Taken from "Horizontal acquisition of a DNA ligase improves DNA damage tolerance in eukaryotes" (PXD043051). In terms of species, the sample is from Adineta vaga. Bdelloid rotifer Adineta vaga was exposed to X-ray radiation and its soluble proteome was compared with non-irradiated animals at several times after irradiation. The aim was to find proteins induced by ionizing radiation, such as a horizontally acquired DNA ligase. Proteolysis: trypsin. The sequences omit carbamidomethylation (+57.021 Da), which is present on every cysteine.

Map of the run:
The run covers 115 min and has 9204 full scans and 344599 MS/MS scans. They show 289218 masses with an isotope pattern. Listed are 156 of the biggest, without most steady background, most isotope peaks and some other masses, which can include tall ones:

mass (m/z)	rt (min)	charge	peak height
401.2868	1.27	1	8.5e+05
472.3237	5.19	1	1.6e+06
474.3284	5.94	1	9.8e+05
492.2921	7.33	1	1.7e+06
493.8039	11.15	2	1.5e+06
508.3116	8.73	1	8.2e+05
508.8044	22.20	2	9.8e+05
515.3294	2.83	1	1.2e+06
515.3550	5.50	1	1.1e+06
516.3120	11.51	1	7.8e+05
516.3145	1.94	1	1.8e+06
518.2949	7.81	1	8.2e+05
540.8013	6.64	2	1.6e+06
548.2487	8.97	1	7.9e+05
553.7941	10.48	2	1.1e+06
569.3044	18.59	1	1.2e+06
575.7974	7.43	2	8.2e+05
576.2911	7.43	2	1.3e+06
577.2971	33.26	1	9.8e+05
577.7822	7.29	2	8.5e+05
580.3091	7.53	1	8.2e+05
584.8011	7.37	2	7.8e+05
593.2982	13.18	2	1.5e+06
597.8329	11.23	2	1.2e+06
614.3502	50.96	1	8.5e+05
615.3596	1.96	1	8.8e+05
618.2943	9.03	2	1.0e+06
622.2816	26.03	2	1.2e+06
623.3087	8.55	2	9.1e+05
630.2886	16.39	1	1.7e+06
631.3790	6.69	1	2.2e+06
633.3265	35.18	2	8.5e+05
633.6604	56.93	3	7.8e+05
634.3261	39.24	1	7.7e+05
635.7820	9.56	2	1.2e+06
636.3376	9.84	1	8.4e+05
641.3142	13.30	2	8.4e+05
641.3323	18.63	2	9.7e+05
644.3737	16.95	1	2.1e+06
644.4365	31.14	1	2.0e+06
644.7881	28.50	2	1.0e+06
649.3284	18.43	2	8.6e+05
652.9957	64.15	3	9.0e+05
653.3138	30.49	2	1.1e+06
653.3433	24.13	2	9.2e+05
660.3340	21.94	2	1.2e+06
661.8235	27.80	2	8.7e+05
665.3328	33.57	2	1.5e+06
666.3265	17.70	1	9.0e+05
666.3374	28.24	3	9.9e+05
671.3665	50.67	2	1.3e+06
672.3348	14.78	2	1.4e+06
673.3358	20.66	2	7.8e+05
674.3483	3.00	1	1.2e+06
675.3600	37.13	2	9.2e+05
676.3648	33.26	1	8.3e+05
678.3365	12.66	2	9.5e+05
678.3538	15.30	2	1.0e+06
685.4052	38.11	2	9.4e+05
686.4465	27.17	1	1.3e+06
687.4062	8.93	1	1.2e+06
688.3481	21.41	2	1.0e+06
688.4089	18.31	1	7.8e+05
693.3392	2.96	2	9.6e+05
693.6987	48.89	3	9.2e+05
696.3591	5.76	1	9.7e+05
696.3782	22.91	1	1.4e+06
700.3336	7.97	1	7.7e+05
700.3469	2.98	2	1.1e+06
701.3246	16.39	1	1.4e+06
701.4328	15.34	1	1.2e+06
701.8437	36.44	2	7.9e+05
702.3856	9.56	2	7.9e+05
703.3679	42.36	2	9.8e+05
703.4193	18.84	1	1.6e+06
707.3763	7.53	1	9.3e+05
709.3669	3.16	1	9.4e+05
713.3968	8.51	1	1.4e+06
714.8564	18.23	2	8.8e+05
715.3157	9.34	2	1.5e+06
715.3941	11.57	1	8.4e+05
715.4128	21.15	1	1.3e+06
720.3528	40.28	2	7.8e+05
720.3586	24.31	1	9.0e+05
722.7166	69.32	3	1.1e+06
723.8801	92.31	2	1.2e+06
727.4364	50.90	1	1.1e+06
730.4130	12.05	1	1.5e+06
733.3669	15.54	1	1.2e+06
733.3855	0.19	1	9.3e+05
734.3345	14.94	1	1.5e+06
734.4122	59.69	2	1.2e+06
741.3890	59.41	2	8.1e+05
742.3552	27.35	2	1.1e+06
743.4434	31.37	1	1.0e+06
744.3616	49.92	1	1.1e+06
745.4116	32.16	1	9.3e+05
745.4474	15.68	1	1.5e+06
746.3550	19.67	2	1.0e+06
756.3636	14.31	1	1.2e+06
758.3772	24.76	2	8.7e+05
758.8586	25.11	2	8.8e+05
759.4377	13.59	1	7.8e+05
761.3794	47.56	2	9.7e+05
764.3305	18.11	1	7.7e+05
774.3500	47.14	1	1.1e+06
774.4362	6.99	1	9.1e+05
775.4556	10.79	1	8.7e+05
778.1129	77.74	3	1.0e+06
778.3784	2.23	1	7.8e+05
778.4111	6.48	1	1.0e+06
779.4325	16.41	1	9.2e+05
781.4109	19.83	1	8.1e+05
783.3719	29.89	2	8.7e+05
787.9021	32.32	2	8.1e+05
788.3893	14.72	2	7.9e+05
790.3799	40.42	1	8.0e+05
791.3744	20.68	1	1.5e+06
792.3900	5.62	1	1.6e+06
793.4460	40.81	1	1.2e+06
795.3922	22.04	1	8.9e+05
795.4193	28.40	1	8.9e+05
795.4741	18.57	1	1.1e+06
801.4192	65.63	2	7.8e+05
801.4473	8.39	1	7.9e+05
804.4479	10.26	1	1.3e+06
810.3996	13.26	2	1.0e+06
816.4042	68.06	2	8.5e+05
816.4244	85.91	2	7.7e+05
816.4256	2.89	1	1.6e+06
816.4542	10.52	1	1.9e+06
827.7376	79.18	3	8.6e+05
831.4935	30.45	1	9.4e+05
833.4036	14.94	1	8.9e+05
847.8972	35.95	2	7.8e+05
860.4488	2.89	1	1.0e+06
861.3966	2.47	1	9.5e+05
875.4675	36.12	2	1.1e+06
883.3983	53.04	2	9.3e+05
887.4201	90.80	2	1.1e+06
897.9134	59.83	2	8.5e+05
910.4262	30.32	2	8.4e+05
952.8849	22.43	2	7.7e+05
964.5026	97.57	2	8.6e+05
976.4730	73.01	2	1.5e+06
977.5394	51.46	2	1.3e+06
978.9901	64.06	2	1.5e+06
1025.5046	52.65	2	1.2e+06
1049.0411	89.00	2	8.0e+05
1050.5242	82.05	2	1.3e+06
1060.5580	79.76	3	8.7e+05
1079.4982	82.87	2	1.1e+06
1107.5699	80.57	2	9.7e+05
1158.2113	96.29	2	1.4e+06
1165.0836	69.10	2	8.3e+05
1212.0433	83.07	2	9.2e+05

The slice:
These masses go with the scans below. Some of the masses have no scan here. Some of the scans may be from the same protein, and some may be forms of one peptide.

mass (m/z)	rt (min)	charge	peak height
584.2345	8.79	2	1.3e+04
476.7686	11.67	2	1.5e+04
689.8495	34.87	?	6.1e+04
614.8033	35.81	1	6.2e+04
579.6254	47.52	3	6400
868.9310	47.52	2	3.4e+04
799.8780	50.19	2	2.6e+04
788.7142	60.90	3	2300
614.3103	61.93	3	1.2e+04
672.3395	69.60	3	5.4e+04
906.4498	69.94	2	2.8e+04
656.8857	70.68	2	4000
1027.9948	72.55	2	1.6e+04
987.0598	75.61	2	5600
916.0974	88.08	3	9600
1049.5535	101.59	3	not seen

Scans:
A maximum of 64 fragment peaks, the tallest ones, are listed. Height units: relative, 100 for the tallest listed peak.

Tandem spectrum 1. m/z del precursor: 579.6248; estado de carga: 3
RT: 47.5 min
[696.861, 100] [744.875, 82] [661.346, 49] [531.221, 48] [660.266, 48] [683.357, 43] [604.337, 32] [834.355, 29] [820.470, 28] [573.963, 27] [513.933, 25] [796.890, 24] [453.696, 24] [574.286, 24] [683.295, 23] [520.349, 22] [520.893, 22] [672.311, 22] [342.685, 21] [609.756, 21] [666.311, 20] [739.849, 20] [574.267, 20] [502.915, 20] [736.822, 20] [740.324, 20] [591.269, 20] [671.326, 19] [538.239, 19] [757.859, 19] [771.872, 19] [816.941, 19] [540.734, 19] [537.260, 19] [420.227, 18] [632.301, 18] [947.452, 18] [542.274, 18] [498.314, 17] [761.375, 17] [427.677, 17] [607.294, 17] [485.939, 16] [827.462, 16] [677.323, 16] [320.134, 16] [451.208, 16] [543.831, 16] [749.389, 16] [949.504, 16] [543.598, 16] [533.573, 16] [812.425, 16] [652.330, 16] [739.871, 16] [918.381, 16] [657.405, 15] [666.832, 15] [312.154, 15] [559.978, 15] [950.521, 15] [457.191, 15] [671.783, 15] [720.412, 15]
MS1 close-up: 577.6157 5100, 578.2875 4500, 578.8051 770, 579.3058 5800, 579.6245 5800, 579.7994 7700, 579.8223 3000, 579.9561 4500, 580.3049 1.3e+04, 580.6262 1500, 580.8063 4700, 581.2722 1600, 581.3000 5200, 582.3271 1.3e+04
What it could be:
* QS[-18.0106]FADEKEYHFLLK [85%]
* something else [15%]
Source protein: CW-type domain-containing protein (OKA104_LOCUS10652, A0A818T2T1, Adineta steineri)
Assignments: 513.93 is y12+++, 520.35 is y4, 531.22 is b5, 540.73 is b9++, 652.33 is y10-H2O++, 657.41 is y5, 660.27 is b6, 661.35 is y10++, 696.86 is y11++, 761.38 is y12-H2O++, 820.47 is y6, 949.50 is y7

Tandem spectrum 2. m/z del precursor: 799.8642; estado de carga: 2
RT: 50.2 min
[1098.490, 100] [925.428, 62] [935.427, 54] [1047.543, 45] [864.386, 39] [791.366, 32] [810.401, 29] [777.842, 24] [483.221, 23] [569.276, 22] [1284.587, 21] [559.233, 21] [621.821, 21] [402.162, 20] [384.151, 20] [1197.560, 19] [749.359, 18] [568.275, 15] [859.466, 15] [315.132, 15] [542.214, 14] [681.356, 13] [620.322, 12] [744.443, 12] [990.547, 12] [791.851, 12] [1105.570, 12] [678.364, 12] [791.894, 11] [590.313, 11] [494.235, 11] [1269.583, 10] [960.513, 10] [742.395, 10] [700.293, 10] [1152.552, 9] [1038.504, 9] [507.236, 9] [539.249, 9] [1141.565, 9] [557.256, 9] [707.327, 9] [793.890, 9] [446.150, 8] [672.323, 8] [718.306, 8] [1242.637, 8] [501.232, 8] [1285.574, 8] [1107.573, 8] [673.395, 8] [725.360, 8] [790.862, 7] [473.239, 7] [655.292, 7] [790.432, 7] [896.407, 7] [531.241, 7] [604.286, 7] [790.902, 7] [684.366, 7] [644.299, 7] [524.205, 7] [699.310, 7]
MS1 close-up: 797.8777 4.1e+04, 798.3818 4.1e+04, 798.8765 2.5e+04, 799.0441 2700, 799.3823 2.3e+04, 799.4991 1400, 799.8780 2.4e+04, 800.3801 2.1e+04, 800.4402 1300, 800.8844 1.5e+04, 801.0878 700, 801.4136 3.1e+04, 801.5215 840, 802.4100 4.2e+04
What it could be:
* NAESVYADELNSMR [99%]
Source protein: Uncharacterized protein (OKA104_LOCUS11245, A0A818TEZ5, Adineta steineri)
Assignments: 315.13 is b3, 384.15 is b4-H2O, 402.16 is b4, 473.24 is a5, 483.22 is b5-H2O, 501.23 is b5, 507.24 is y4, 620.32 is y5, 707.33 is y12++, 718.31 is b7-NH3, 749.36 is y6, 790.86 is precursor-H2O++, 864.39 is y7, 935.43 is y8, 1098.49 is y9, 1197.56 is y10, 1284.59 is y11
Looks chimeric with: DQLHDSLSLNTLDK (2+, m/z 799.91): 494.24 is b4, 590.31 is y5, 790.43 is y7, 896.41 is b8, 990.55 is y9, 1105.57 is y10, 1242.64 is y11

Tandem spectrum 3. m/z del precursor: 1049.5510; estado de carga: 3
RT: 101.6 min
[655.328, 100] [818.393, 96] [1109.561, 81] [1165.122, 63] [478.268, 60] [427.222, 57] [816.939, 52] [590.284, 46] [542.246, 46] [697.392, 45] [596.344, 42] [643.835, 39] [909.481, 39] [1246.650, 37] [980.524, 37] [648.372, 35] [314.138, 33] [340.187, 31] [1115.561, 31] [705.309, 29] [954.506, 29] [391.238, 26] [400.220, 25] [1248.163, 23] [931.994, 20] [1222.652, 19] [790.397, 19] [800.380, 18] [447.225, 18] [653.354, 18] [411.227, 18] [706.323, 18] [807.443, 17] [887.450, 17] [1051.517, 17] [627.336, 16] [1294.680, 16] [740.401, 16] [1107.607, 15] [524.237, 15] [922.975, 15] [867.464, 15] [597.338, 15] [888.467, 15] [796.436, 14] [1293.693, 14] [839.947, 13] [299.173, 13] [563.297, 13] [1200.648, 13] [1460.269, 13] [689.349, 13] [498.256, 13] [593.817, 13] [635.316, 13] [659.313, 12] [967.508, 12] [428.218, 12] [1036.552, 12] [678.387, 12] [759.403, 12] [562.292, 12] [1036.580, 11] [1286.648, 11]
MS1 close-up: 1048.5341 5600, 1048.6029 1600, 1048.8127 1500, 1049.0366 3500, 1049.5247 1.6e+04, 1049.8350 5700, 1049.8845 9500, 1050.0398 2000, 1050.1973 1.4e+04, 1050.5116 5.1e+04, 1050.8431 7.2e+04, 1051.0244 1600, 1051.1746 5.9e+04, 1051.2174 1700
What it could be:
* DIPSEIYPTVGLQTPLEAIEANFGLSPFK [99%]
Source protein: Uncharacterized protein (OKA104_LOCUS11245, A0A818TEZ5, Adineta steineri)
Assignments: 299.17 is int. GLQ, 340.19 is int. PLE, 391.24 is y3, 400.22 is int. GLQT, 411.23 is int. PLEA, 427.22 is int. IPSE, 478.27 is y4, 524.24 is b5-H2O, 542.25 is b5, 590.28 is int. PSEIY, 596.34 is int. PTVGLQ, 627.34 is a6, 648.37 is y6, 653.35 is int. PLEAIE, 655.33 is b6, 759.40 is y14-H2O++, 790.40 is a7, 800.38 is b7-H2O, 816.94 is y15++, 818.39 is b7, 867.46 is y16++, 909.48 is y8, 922.98 is y17-NH3++, 980.52 is y9, 1107.61 is y21-H2O++, 1109.56 is y10, 1115.56 is b10, 1165.12 is y22++, 1222.65 is y11, 1246.65 is y23++, 1293.69 is y12, 1294.68 is y24-NH3++

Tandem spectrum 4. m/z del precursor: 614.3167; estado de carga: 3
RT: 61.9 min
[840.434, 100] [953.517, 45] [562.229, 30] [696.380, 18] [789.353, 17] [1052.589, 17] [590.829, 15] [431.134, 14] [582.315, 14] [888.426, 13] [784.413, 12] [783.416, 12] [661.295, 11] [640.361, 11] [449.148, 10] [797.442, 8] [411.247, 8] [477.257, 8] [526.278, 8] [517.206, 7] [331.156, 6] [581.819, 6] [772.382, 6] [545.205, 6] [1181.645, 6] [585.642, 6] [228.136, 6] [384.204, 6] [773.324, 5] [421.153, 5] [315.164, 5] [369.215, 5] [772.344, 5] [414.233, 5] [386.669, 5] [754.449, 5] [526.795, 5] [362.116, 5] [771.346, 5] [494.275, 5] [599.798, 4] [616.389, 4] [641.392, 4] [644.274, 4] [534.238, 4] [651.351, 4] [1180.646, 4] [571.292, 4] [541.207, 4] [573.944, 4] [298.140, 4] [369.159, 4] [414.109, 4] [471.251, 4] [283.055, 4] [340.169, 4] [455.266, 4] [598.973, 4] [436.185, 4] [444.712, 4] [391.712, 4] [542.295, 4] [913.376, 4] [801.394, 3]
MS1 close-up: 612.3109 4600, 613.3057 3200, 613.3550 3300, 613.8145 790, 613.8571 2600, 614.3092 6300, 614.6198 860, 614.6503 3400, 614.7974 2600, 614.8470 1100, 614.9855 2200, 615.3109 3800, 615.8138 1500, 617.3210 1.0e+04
What it could be:
* MSCTVPIVLGSSLMFAK [90%]
Source protein: Uncharacterized protein (BJG266_LOCUS29183, A0A815VM65, Adineta steineri)
Assignments: 477.26 is y9++, 526.80 is y10++, 696.38 is y6, 771.35 is b7-H2O, 783.42 is y7, 784.41 is y7 iso1, 789.35 is b7, 840.43 is y8, 888.43 is b8, 953.52 is y9, 1052.59 is y10

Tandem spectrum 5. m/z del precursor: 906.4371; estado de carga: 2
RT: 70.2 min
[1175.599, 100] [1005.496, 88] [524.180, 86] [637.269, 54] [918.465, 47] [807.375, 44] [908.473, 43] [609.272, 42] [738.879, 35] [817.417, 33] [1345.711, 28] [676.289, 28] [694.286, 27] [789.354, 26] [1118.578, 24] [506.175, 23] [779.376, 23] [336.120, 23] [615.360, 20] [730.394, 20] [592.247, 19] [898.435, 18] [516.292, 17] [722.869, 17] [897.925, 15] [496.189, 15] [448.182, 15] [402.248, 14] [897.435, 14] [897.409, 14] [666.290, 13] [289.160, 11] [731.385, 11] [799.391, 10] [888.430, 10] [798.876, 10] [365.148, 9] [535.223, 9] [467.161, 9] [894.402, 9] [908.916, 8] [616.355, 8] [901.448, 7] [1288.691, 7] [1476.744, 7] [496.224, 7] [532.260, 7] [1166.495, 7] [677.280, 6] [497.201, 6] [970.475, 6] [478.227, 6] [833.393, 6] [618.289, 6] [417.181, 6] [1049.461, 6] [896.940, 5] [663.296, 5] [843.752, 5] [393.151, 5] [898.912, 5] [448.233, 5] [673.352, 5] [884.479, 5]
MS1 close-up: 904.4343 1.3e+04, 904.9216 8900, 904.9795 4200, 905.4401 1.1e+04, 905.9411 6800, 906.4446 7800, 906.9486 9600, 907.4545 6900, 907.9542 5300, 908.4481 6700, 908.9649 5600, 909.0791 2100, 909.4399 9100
What it could be:
* DGYMGIGLSTSDVNLNR [99%]
Source protein: Uncharacterized protein (OKA104_LOCUS11245, A0A818TEZ5, Adineta steineri)
Assignments: 289.16 is y2, 336.12 is b3, 402.25 is y3, 467.16 is b4, 496.19 is a5, 506.18 is b5-H2O, 516.29 is y4, 524.18 is b5, 609.27 is a6, 615.36 is y5, 637.27 is b6, 666.29 is a7, 673.35 is y13++, 676.29 is b7-H2O, 694.29 is b7, 730.39 is y6, 738.88 is y14++, 779.38 is a8, 789.35 is b8-H2O, 807.38 is b8, 817.42 is y7, 894.40 is b9, 897.44 is precursor-H2O++, 897.93 is precursor-NH3++, 901.45 is y8-NH3, 918.47 is y8, 1005.50 is y9, 1118.58 is y10, 1175.60 is y11, 1288.69 is y12, 1345.71 is y13, 1476.74 is y14

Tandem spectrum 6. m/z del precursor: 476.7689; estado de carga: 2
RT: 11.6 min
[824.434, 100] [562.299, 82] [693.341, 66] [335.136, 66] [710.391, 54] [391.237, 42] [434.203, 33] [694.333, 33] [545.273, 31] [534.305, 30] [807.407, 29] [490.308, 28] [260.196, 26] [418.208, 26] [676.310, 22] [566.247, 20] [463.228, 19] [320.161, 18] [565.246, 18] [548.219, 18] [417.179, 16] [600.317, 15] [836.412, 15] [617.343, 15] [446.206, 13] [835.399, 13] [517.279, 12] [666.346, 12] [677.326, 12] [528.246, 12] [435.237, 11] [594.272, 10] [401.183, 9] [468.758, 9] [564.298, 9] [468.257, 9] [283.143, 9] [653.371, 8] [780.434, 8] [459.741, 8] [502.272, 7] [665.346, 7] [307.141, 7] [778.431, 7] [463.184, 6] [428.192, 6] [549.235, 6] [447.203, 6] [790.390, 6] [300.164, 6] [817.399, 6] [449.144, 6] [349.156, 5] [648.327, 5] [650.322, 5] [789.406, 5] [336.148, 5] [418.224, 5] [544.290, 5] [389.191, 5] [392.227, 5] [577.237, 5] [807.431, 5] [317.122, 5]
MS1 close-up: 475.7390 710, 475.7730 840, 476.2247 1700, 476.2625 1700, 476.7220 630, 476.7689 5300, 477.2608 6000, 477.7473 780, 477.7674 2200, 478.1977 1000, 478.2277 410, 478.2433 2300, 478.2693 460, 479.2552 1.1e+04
What it could be:
* KNGYVMLK [99%]
Source protein: a variant or close relative of Eukaryotic translation initiation factor 5A (EDS130_LOCUS11415, A0A815YAG7, Adineta ricciae)
Assignments: 260.20 is y2, 283.14 is b3-NH3, 300.16 is b3, 320.16 is int. GYV, 335.14 is int. NGY, 391.24 is y3, 434.20 is int. NGYV, 435.24 is a4, 446.21 is b4-NH3, 463.23 is b4, 468.26 is precursor-NH3++, 468.76 is precursor-NH3++ iso1, 490.31 is y4, 534.31 is a5, 544.29 is b5-H2O, 545.27 is b5-NH3, 562.30 is b5, 653.37 is y5, 665.35 is a6, 676.31 is b6-NH3, 693.34 is b6, 710.39 is y6, 789.41 is b7-NH3, 807.41 is y7-NH3, 824.43 is y7

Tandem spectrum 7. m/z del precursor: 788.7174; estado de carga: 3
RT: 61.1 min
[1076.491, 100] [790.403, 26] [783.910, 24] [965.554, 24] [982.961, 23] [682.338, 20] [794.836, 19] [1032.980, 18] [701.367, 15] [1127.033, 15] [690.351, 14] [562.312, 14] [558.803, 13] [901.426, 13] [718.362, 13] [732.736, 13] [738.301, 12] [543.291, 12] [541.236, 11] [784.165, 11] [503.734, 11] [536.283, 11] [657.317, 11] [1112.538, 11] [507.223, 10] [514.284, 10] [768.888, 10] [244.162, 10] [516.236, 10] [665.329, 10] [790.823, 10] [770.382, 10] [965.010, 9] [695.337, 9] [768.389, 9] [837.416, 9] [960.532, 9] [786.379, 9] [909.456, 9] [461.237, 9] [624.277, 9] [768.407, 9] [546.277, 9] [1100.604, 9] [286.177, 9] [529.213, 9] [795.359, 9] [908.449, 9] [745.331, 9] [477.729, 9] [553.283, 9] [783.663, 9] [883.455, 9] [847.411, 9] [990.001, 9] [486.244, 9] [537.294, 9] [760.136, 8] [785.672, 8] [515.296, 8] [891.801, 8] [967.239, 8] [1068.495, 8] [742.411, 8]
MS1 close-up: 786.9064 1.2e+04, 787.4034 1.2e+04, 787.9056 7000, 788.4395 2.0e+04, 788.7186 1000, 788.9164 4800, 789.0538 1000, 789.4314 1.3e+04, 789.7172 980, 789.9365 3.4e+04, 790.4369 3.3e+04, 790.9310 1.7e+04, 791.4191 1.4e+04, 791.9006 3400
What it could be:
* IVSTYLVHYGYCATAEQFNK [90%]
Source protein: Uncharacterized protein (OKA104_LOCUS11245, A0A818TEZ5, Adineta steineri)
Assignments: 536.28 is y4, 665.33 is y5, 718.36 is y6-H2O, 794.84 is y13++, 837.42 is y7, 908.45 is y8, 909.46 is y8 iso1, 1032.98 is y17++, 1068.50 is y9, 1076.49 is y18++

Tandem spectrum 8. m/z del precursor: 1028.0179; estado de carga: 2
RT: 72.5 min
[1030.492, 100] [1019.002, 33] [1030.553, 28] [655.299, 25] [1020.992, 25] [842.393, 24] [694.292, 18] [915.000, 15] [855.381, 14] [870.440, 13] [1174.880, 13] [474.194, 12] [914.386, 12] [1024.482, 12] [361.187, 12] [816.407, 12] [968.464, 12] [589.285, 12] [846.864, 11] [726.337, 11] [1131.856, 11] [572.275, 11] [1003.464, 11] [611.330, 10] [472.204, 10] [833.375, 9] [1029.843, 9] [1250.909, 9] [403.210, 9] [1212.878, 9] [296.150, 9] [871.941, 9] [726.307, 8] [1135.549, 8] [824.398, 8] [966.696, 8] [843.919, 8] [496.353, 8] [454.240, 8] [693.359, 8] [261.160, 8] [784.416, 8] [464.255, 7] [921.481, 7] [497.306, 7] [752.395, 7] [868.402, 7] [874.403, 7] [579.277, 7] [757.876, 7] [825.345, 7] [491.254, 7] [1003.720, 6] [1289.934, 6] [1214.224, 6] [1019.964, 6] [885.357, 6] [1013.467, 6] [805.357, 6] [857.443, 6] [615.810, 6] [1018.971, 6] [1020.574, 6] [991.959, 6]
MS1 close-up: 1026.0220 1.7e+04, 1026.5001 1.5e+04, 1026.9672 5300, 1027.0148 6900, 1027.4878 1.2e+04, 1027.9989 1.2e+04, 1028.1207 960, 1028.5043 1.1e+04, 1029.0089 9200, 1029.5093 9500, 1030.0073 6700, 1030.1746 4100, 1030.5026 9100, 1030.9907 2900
What it could be:
* ESVSSVLNSAILEAHDMPR [90%]
Source protein: Uncharacterized protein (OKA104_LOCUS11245, A0A818TEZ5, Adineta steineri)
Assignments: 403.21 is y3, 472.20 is b5-H2O, 589.29 is b6, 655.30 is y5, 726.34 is y6, 816.41 is b8, 855.38 is y7, 870.44 is y16++, 968.46 is y8, 1019.00 is precursor-H2O++, 1135.55 is y10-NH3

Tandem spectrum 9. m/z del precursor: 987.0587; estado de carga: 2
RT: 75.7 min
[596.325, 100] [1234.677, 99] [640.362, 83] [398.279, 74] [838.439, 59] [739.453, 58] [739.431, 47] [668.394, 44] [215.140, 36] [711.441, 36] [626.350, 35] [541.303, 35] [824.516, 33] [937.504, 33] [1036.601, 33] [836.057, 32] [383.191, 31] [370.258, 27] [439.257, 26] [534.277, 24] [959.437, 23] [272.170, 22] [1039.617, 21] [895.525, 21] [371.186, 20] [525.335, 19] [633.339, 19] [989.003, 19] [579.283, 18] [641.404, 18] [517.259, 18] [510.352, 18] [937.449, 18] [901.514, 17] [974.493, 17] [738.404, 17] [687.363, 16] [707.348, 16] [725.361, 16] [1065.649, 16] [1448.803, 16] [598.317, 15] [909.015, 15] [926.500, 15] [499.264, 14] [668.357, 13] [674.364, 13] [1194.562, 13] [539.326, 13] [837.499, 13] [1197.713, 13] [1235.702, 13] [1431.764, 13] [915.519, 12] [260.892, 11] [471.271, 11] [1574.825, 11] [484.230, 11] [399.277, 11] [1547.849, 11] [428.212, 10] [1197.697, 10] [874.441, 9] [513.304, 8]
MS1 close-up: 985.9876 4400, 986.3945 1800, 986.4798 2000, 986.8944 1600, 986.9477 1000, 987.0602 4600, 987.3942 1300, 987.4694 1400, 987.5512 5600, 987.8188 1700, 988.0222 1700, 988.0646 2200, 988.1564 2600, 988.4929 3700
What it could be:
* GVVGIVDVPSIVLEPTHNK [99%]
Source protein: CW-type domain-containing protein (OKA104_LOCUS10652, A0A818T2T1, Adineta steineri)
Assignments: 439.26 is int. VLEP, 499.26 is y4, 525.34 is b6, 579.28 is y5-NH3, 596.33 is y5, 640.36 is b7, 707.35 is y6-H2O, 711.44 is a8, 725.36 is y6, 739.43 is b8, 838.44 is y7, 909.02 is y17++, 937.50 is y8, 1036.60 is b11, 1234.68 is y11, 1431.76 is y13-NH3, 1448.80 is y13, 1547.85 is y14

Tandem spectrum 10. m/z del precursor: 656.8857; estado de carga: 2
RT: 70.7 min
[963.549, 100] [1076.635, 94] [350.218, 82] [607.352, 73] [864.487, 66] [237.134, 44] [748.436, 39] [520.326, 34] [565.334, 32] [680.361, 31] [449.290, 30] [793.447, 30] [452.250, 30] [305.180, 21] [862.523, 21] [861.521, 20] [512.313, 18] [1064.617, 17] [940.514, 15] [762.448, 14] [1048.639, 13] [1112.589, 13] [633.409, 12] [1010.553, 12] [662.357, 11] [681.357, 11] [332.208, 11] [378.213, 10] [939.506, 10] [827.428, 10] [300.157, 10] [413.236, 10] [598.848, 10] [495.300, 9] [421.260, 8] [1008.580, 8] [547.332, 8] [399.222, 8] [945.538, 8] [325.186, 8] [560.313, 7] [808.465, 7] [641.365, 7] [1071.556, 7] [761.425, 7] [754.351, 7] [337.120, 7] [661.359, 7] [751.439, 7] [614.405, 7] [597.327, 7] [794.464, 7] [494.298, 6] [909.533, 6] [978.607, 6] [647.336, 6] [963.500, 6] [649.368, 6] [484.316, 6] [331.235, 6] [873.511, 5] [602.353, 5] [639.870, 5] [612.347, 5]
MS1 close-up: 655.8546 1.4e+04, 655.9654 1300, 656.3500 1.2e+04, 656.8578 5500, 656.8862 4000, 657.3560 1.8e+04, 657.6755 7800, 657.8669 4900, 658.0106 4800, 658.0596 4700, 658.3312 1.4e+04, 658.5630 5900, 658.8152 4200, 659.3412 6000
What it could be:
* VHLIGIDIFTGK [99%]
Source protein: a variant or close relative of Eukaryotic translation initiation factor 5A (EDS130_LOCUS11415, A0A815YAG7, Adineta ricciae)
Assignments: 237.13 is b2, 305.18 is y3, 332.21 is b3-H2O, 350.22 is b3, 399.22 is int. IGID, 452.25 is y4, 520.33 is b5, 565.33 is y5, 607.35 is y11++, 633.41 is b6, 662.36 is y6-H2O, 680.36 is y6, 748.44 is b7, 793.45 is y7, 861.52 is b8, 862.52 is b8 iso1, 945.54 is y9-H2O, 963.55 is y9, 1008.58 is b9, 1076.64 is y10

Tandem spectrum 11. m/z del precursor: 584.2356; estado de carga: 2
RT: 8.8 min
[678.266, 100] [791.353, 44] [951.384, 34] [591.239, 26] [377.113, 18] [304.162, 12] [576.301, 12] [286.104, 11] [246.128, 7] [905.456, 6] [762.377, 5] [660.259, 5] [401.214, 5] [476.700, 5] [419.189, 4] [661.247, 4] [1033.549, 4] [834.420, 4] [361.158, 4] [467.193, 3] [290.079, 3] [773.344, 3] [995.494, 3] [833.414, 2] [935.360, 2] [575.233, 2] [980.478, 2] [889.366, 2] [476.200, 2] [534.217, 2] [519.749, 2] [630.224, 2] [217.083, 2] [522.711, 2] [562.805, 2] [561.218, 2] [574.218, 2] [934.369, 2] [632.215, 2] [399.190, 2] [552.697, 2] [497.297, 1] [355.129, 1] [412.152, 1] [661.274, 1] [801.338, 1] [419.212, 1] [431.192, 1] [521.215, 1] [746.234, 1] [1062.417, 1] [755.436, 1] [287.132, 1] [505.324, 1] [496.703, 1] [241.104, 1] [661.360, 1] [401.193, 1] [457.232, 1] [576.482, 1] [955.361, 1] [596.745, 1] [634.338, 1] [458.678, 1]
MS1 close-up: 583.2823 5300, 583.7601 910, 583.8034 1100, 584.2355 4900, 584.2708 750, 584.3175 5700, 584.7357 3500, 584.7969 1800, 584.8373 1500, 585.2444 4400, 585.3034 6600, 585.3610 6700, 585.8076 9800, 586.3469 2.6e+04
What it could be:
* SECLSGDDER [99%]
Source protein: BZIP domain-containing protein (EDS130_LOCUS17853, A0A814L7K0, Adineta ricciae)
Assignments: 217.08 is b2, 287.13 is y2-NH3, 290.08 is int. EC, 304.16 is y2, 361.16 is int. CLS, 377.11 is b3, 419.19 is y3, 467.19 is y8-H2O++, 476.20 is y8++, 534.22 is y4, 575.23 is precursor-H2O++, 591.24 is y5, 660.26 is y6-H2O, 661.25 is y6-NH3, 678.27 is y6, 773.34 is y7-H2O, 791.35 is y7, 951.38 is y8, 1062.42 is y9-H2O

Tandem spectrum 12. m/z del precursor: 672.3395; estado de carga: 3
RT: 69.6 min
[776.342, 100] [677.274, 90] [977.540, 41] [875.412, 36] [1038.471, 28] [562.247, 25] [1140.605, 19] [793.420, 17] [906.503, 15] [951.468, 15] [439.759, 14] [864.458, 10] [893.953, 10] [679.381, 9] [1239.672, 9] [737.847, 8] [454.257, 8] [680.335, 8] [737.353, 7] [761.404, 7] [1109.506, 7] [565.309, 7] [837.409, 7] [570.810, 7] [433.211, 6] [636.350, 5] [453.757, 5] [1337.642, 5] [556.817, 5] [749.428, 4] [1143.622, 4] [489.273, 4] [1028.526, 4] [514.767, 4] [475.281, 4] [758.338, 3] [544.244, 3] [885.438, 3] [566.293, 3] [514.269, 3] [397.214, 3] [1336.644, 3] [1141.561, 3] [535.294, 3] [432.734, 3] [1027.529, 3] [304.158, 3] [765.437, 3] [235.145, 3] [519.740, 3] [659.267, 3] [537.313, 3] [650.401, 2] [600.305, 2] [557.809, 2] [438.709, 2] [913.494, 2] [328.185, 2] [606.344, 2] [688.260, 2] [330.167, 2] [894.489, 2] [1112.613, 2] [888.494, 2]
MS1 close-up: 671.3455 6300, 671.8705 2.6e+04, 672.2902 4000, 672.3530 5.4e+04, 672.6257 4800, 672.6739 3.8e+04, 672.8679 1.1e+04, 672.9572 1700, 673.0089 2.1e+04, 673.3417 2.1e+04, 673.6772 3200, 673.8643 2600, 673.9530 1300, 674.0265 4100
What it could be: unidentified

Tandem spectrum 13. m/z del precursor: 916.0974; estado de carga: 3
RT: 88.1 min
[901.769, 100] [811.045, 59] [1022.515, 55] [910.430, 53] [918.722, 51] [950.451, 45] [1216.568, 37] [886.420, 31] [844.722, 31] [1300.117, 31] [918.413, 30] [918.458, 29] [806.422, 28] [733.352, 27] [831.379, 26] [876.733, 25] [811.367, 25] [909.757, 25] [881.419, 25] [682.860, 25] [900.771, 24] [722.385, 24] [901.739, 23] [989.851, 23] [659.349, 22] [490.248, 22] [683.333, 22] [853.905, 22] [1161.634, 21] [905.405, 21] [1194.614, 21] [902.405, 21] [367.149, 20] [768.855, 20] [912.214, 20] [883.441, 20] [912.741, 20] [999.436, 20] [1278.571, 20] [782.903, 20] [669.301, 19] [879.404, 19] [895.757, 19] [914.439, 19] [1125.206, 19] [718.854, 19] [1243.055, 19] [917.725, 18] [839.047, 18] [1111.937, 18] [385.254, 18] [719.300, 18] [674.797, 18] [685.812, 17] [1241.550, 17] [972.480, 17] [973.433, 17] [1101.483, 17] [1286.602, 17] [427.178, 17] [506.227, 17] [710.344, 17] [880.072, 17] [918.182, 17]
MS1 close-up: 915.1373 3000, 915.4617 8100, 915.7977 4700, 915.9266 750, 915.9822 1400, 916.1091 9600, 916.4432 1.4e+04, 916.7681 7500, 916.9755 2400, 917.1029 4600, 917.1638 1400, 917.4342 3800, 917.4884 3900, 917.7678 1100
What it could be: unassigned

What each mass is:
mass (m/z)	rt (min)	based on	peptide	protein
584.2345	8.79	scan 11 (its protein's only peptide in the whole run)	SECLSGDDER	BZIP domain-containing protein (A0A814L7K0) (rests on one peptide)
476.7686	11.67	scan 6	KNGYVMLK	a variant or close relative of Eukaryotic translation initiation factor 5A (A0A815YAG7)
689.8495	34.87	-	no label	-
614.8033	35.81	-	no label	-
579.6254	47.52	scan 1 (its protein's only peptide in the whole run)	QS[-18.0106]FADEKEYHFLLK	CW-type domain-containing protein (A0A818T2T1) (rests on one peptide)
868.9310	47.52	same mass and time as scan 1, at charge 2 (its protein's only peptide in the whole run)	QS[-18.0106]FADEKEYHFLLK	CW-type domain-containing protein (A0A818T2T1) (rests on one peptide)
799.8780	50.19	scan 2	NAESVYADELNSMR	Uncharacterized protein (A0A818TEZ5)
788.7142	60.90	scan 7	IVSTYLVHYGYCATAEQFNK	Uncharacterized protein (A0A818TEZ5)
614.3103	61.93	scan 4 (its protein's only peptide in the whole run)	MSCTVPIVLGSSLMFAK	Uncharacterized protein (A0A815VM65) (rests on one peptide)
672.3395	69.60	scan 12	no label	-
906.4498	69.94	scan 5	DGYMGIGLSTSDVNLNR	Uncharacterized protein (A0A818TEZ5)
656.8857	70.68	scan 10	VHLIGIDIFTGK	a variant or close relative of Eukaryotic translation initiation factor 5A (A0A815YAG7)
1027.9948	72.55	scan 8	ESVSSVLNSAILEAHDMPR	Uncharacterized protein (A0A818TEZ5)
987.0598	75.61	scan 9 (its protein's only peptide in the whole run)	GVVGIVDVPSIVLEPTHNK	CW-type domain-containing protein (A0A818T2T1) (rests on one peptide)
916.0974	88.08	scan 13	no label	-
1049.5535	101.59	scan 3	DIPSEIYPTVGLQTPLEAIEANFGLSPFK	Uncharacterized protein (A0A818TEZ5)

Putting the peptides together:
- Scans 1 and 9: 2 peptides of CW-type domain-containing protein (OKA104_LOCUS10652, A0A818T2T1, Adineta steineri). These scans cover residues 463-495 of its 1067 residues.
- Scans 2, 3, 5, 7 and 8: 5 peptides of Uncharacterized protein (OKA104_LOCUS11245, A0A818TEZ5, Adineta steineri). These scans cover residues 146-162, 226-254, 325-358 and 651-669 of its 705 residues.
- Scans 6 and 10: 2 peptides of Eukaryotic translation initiation factor 5A (EDS130_LOCUS11415, A0A815YAG7, Adineta ricciae) or of its close relatives.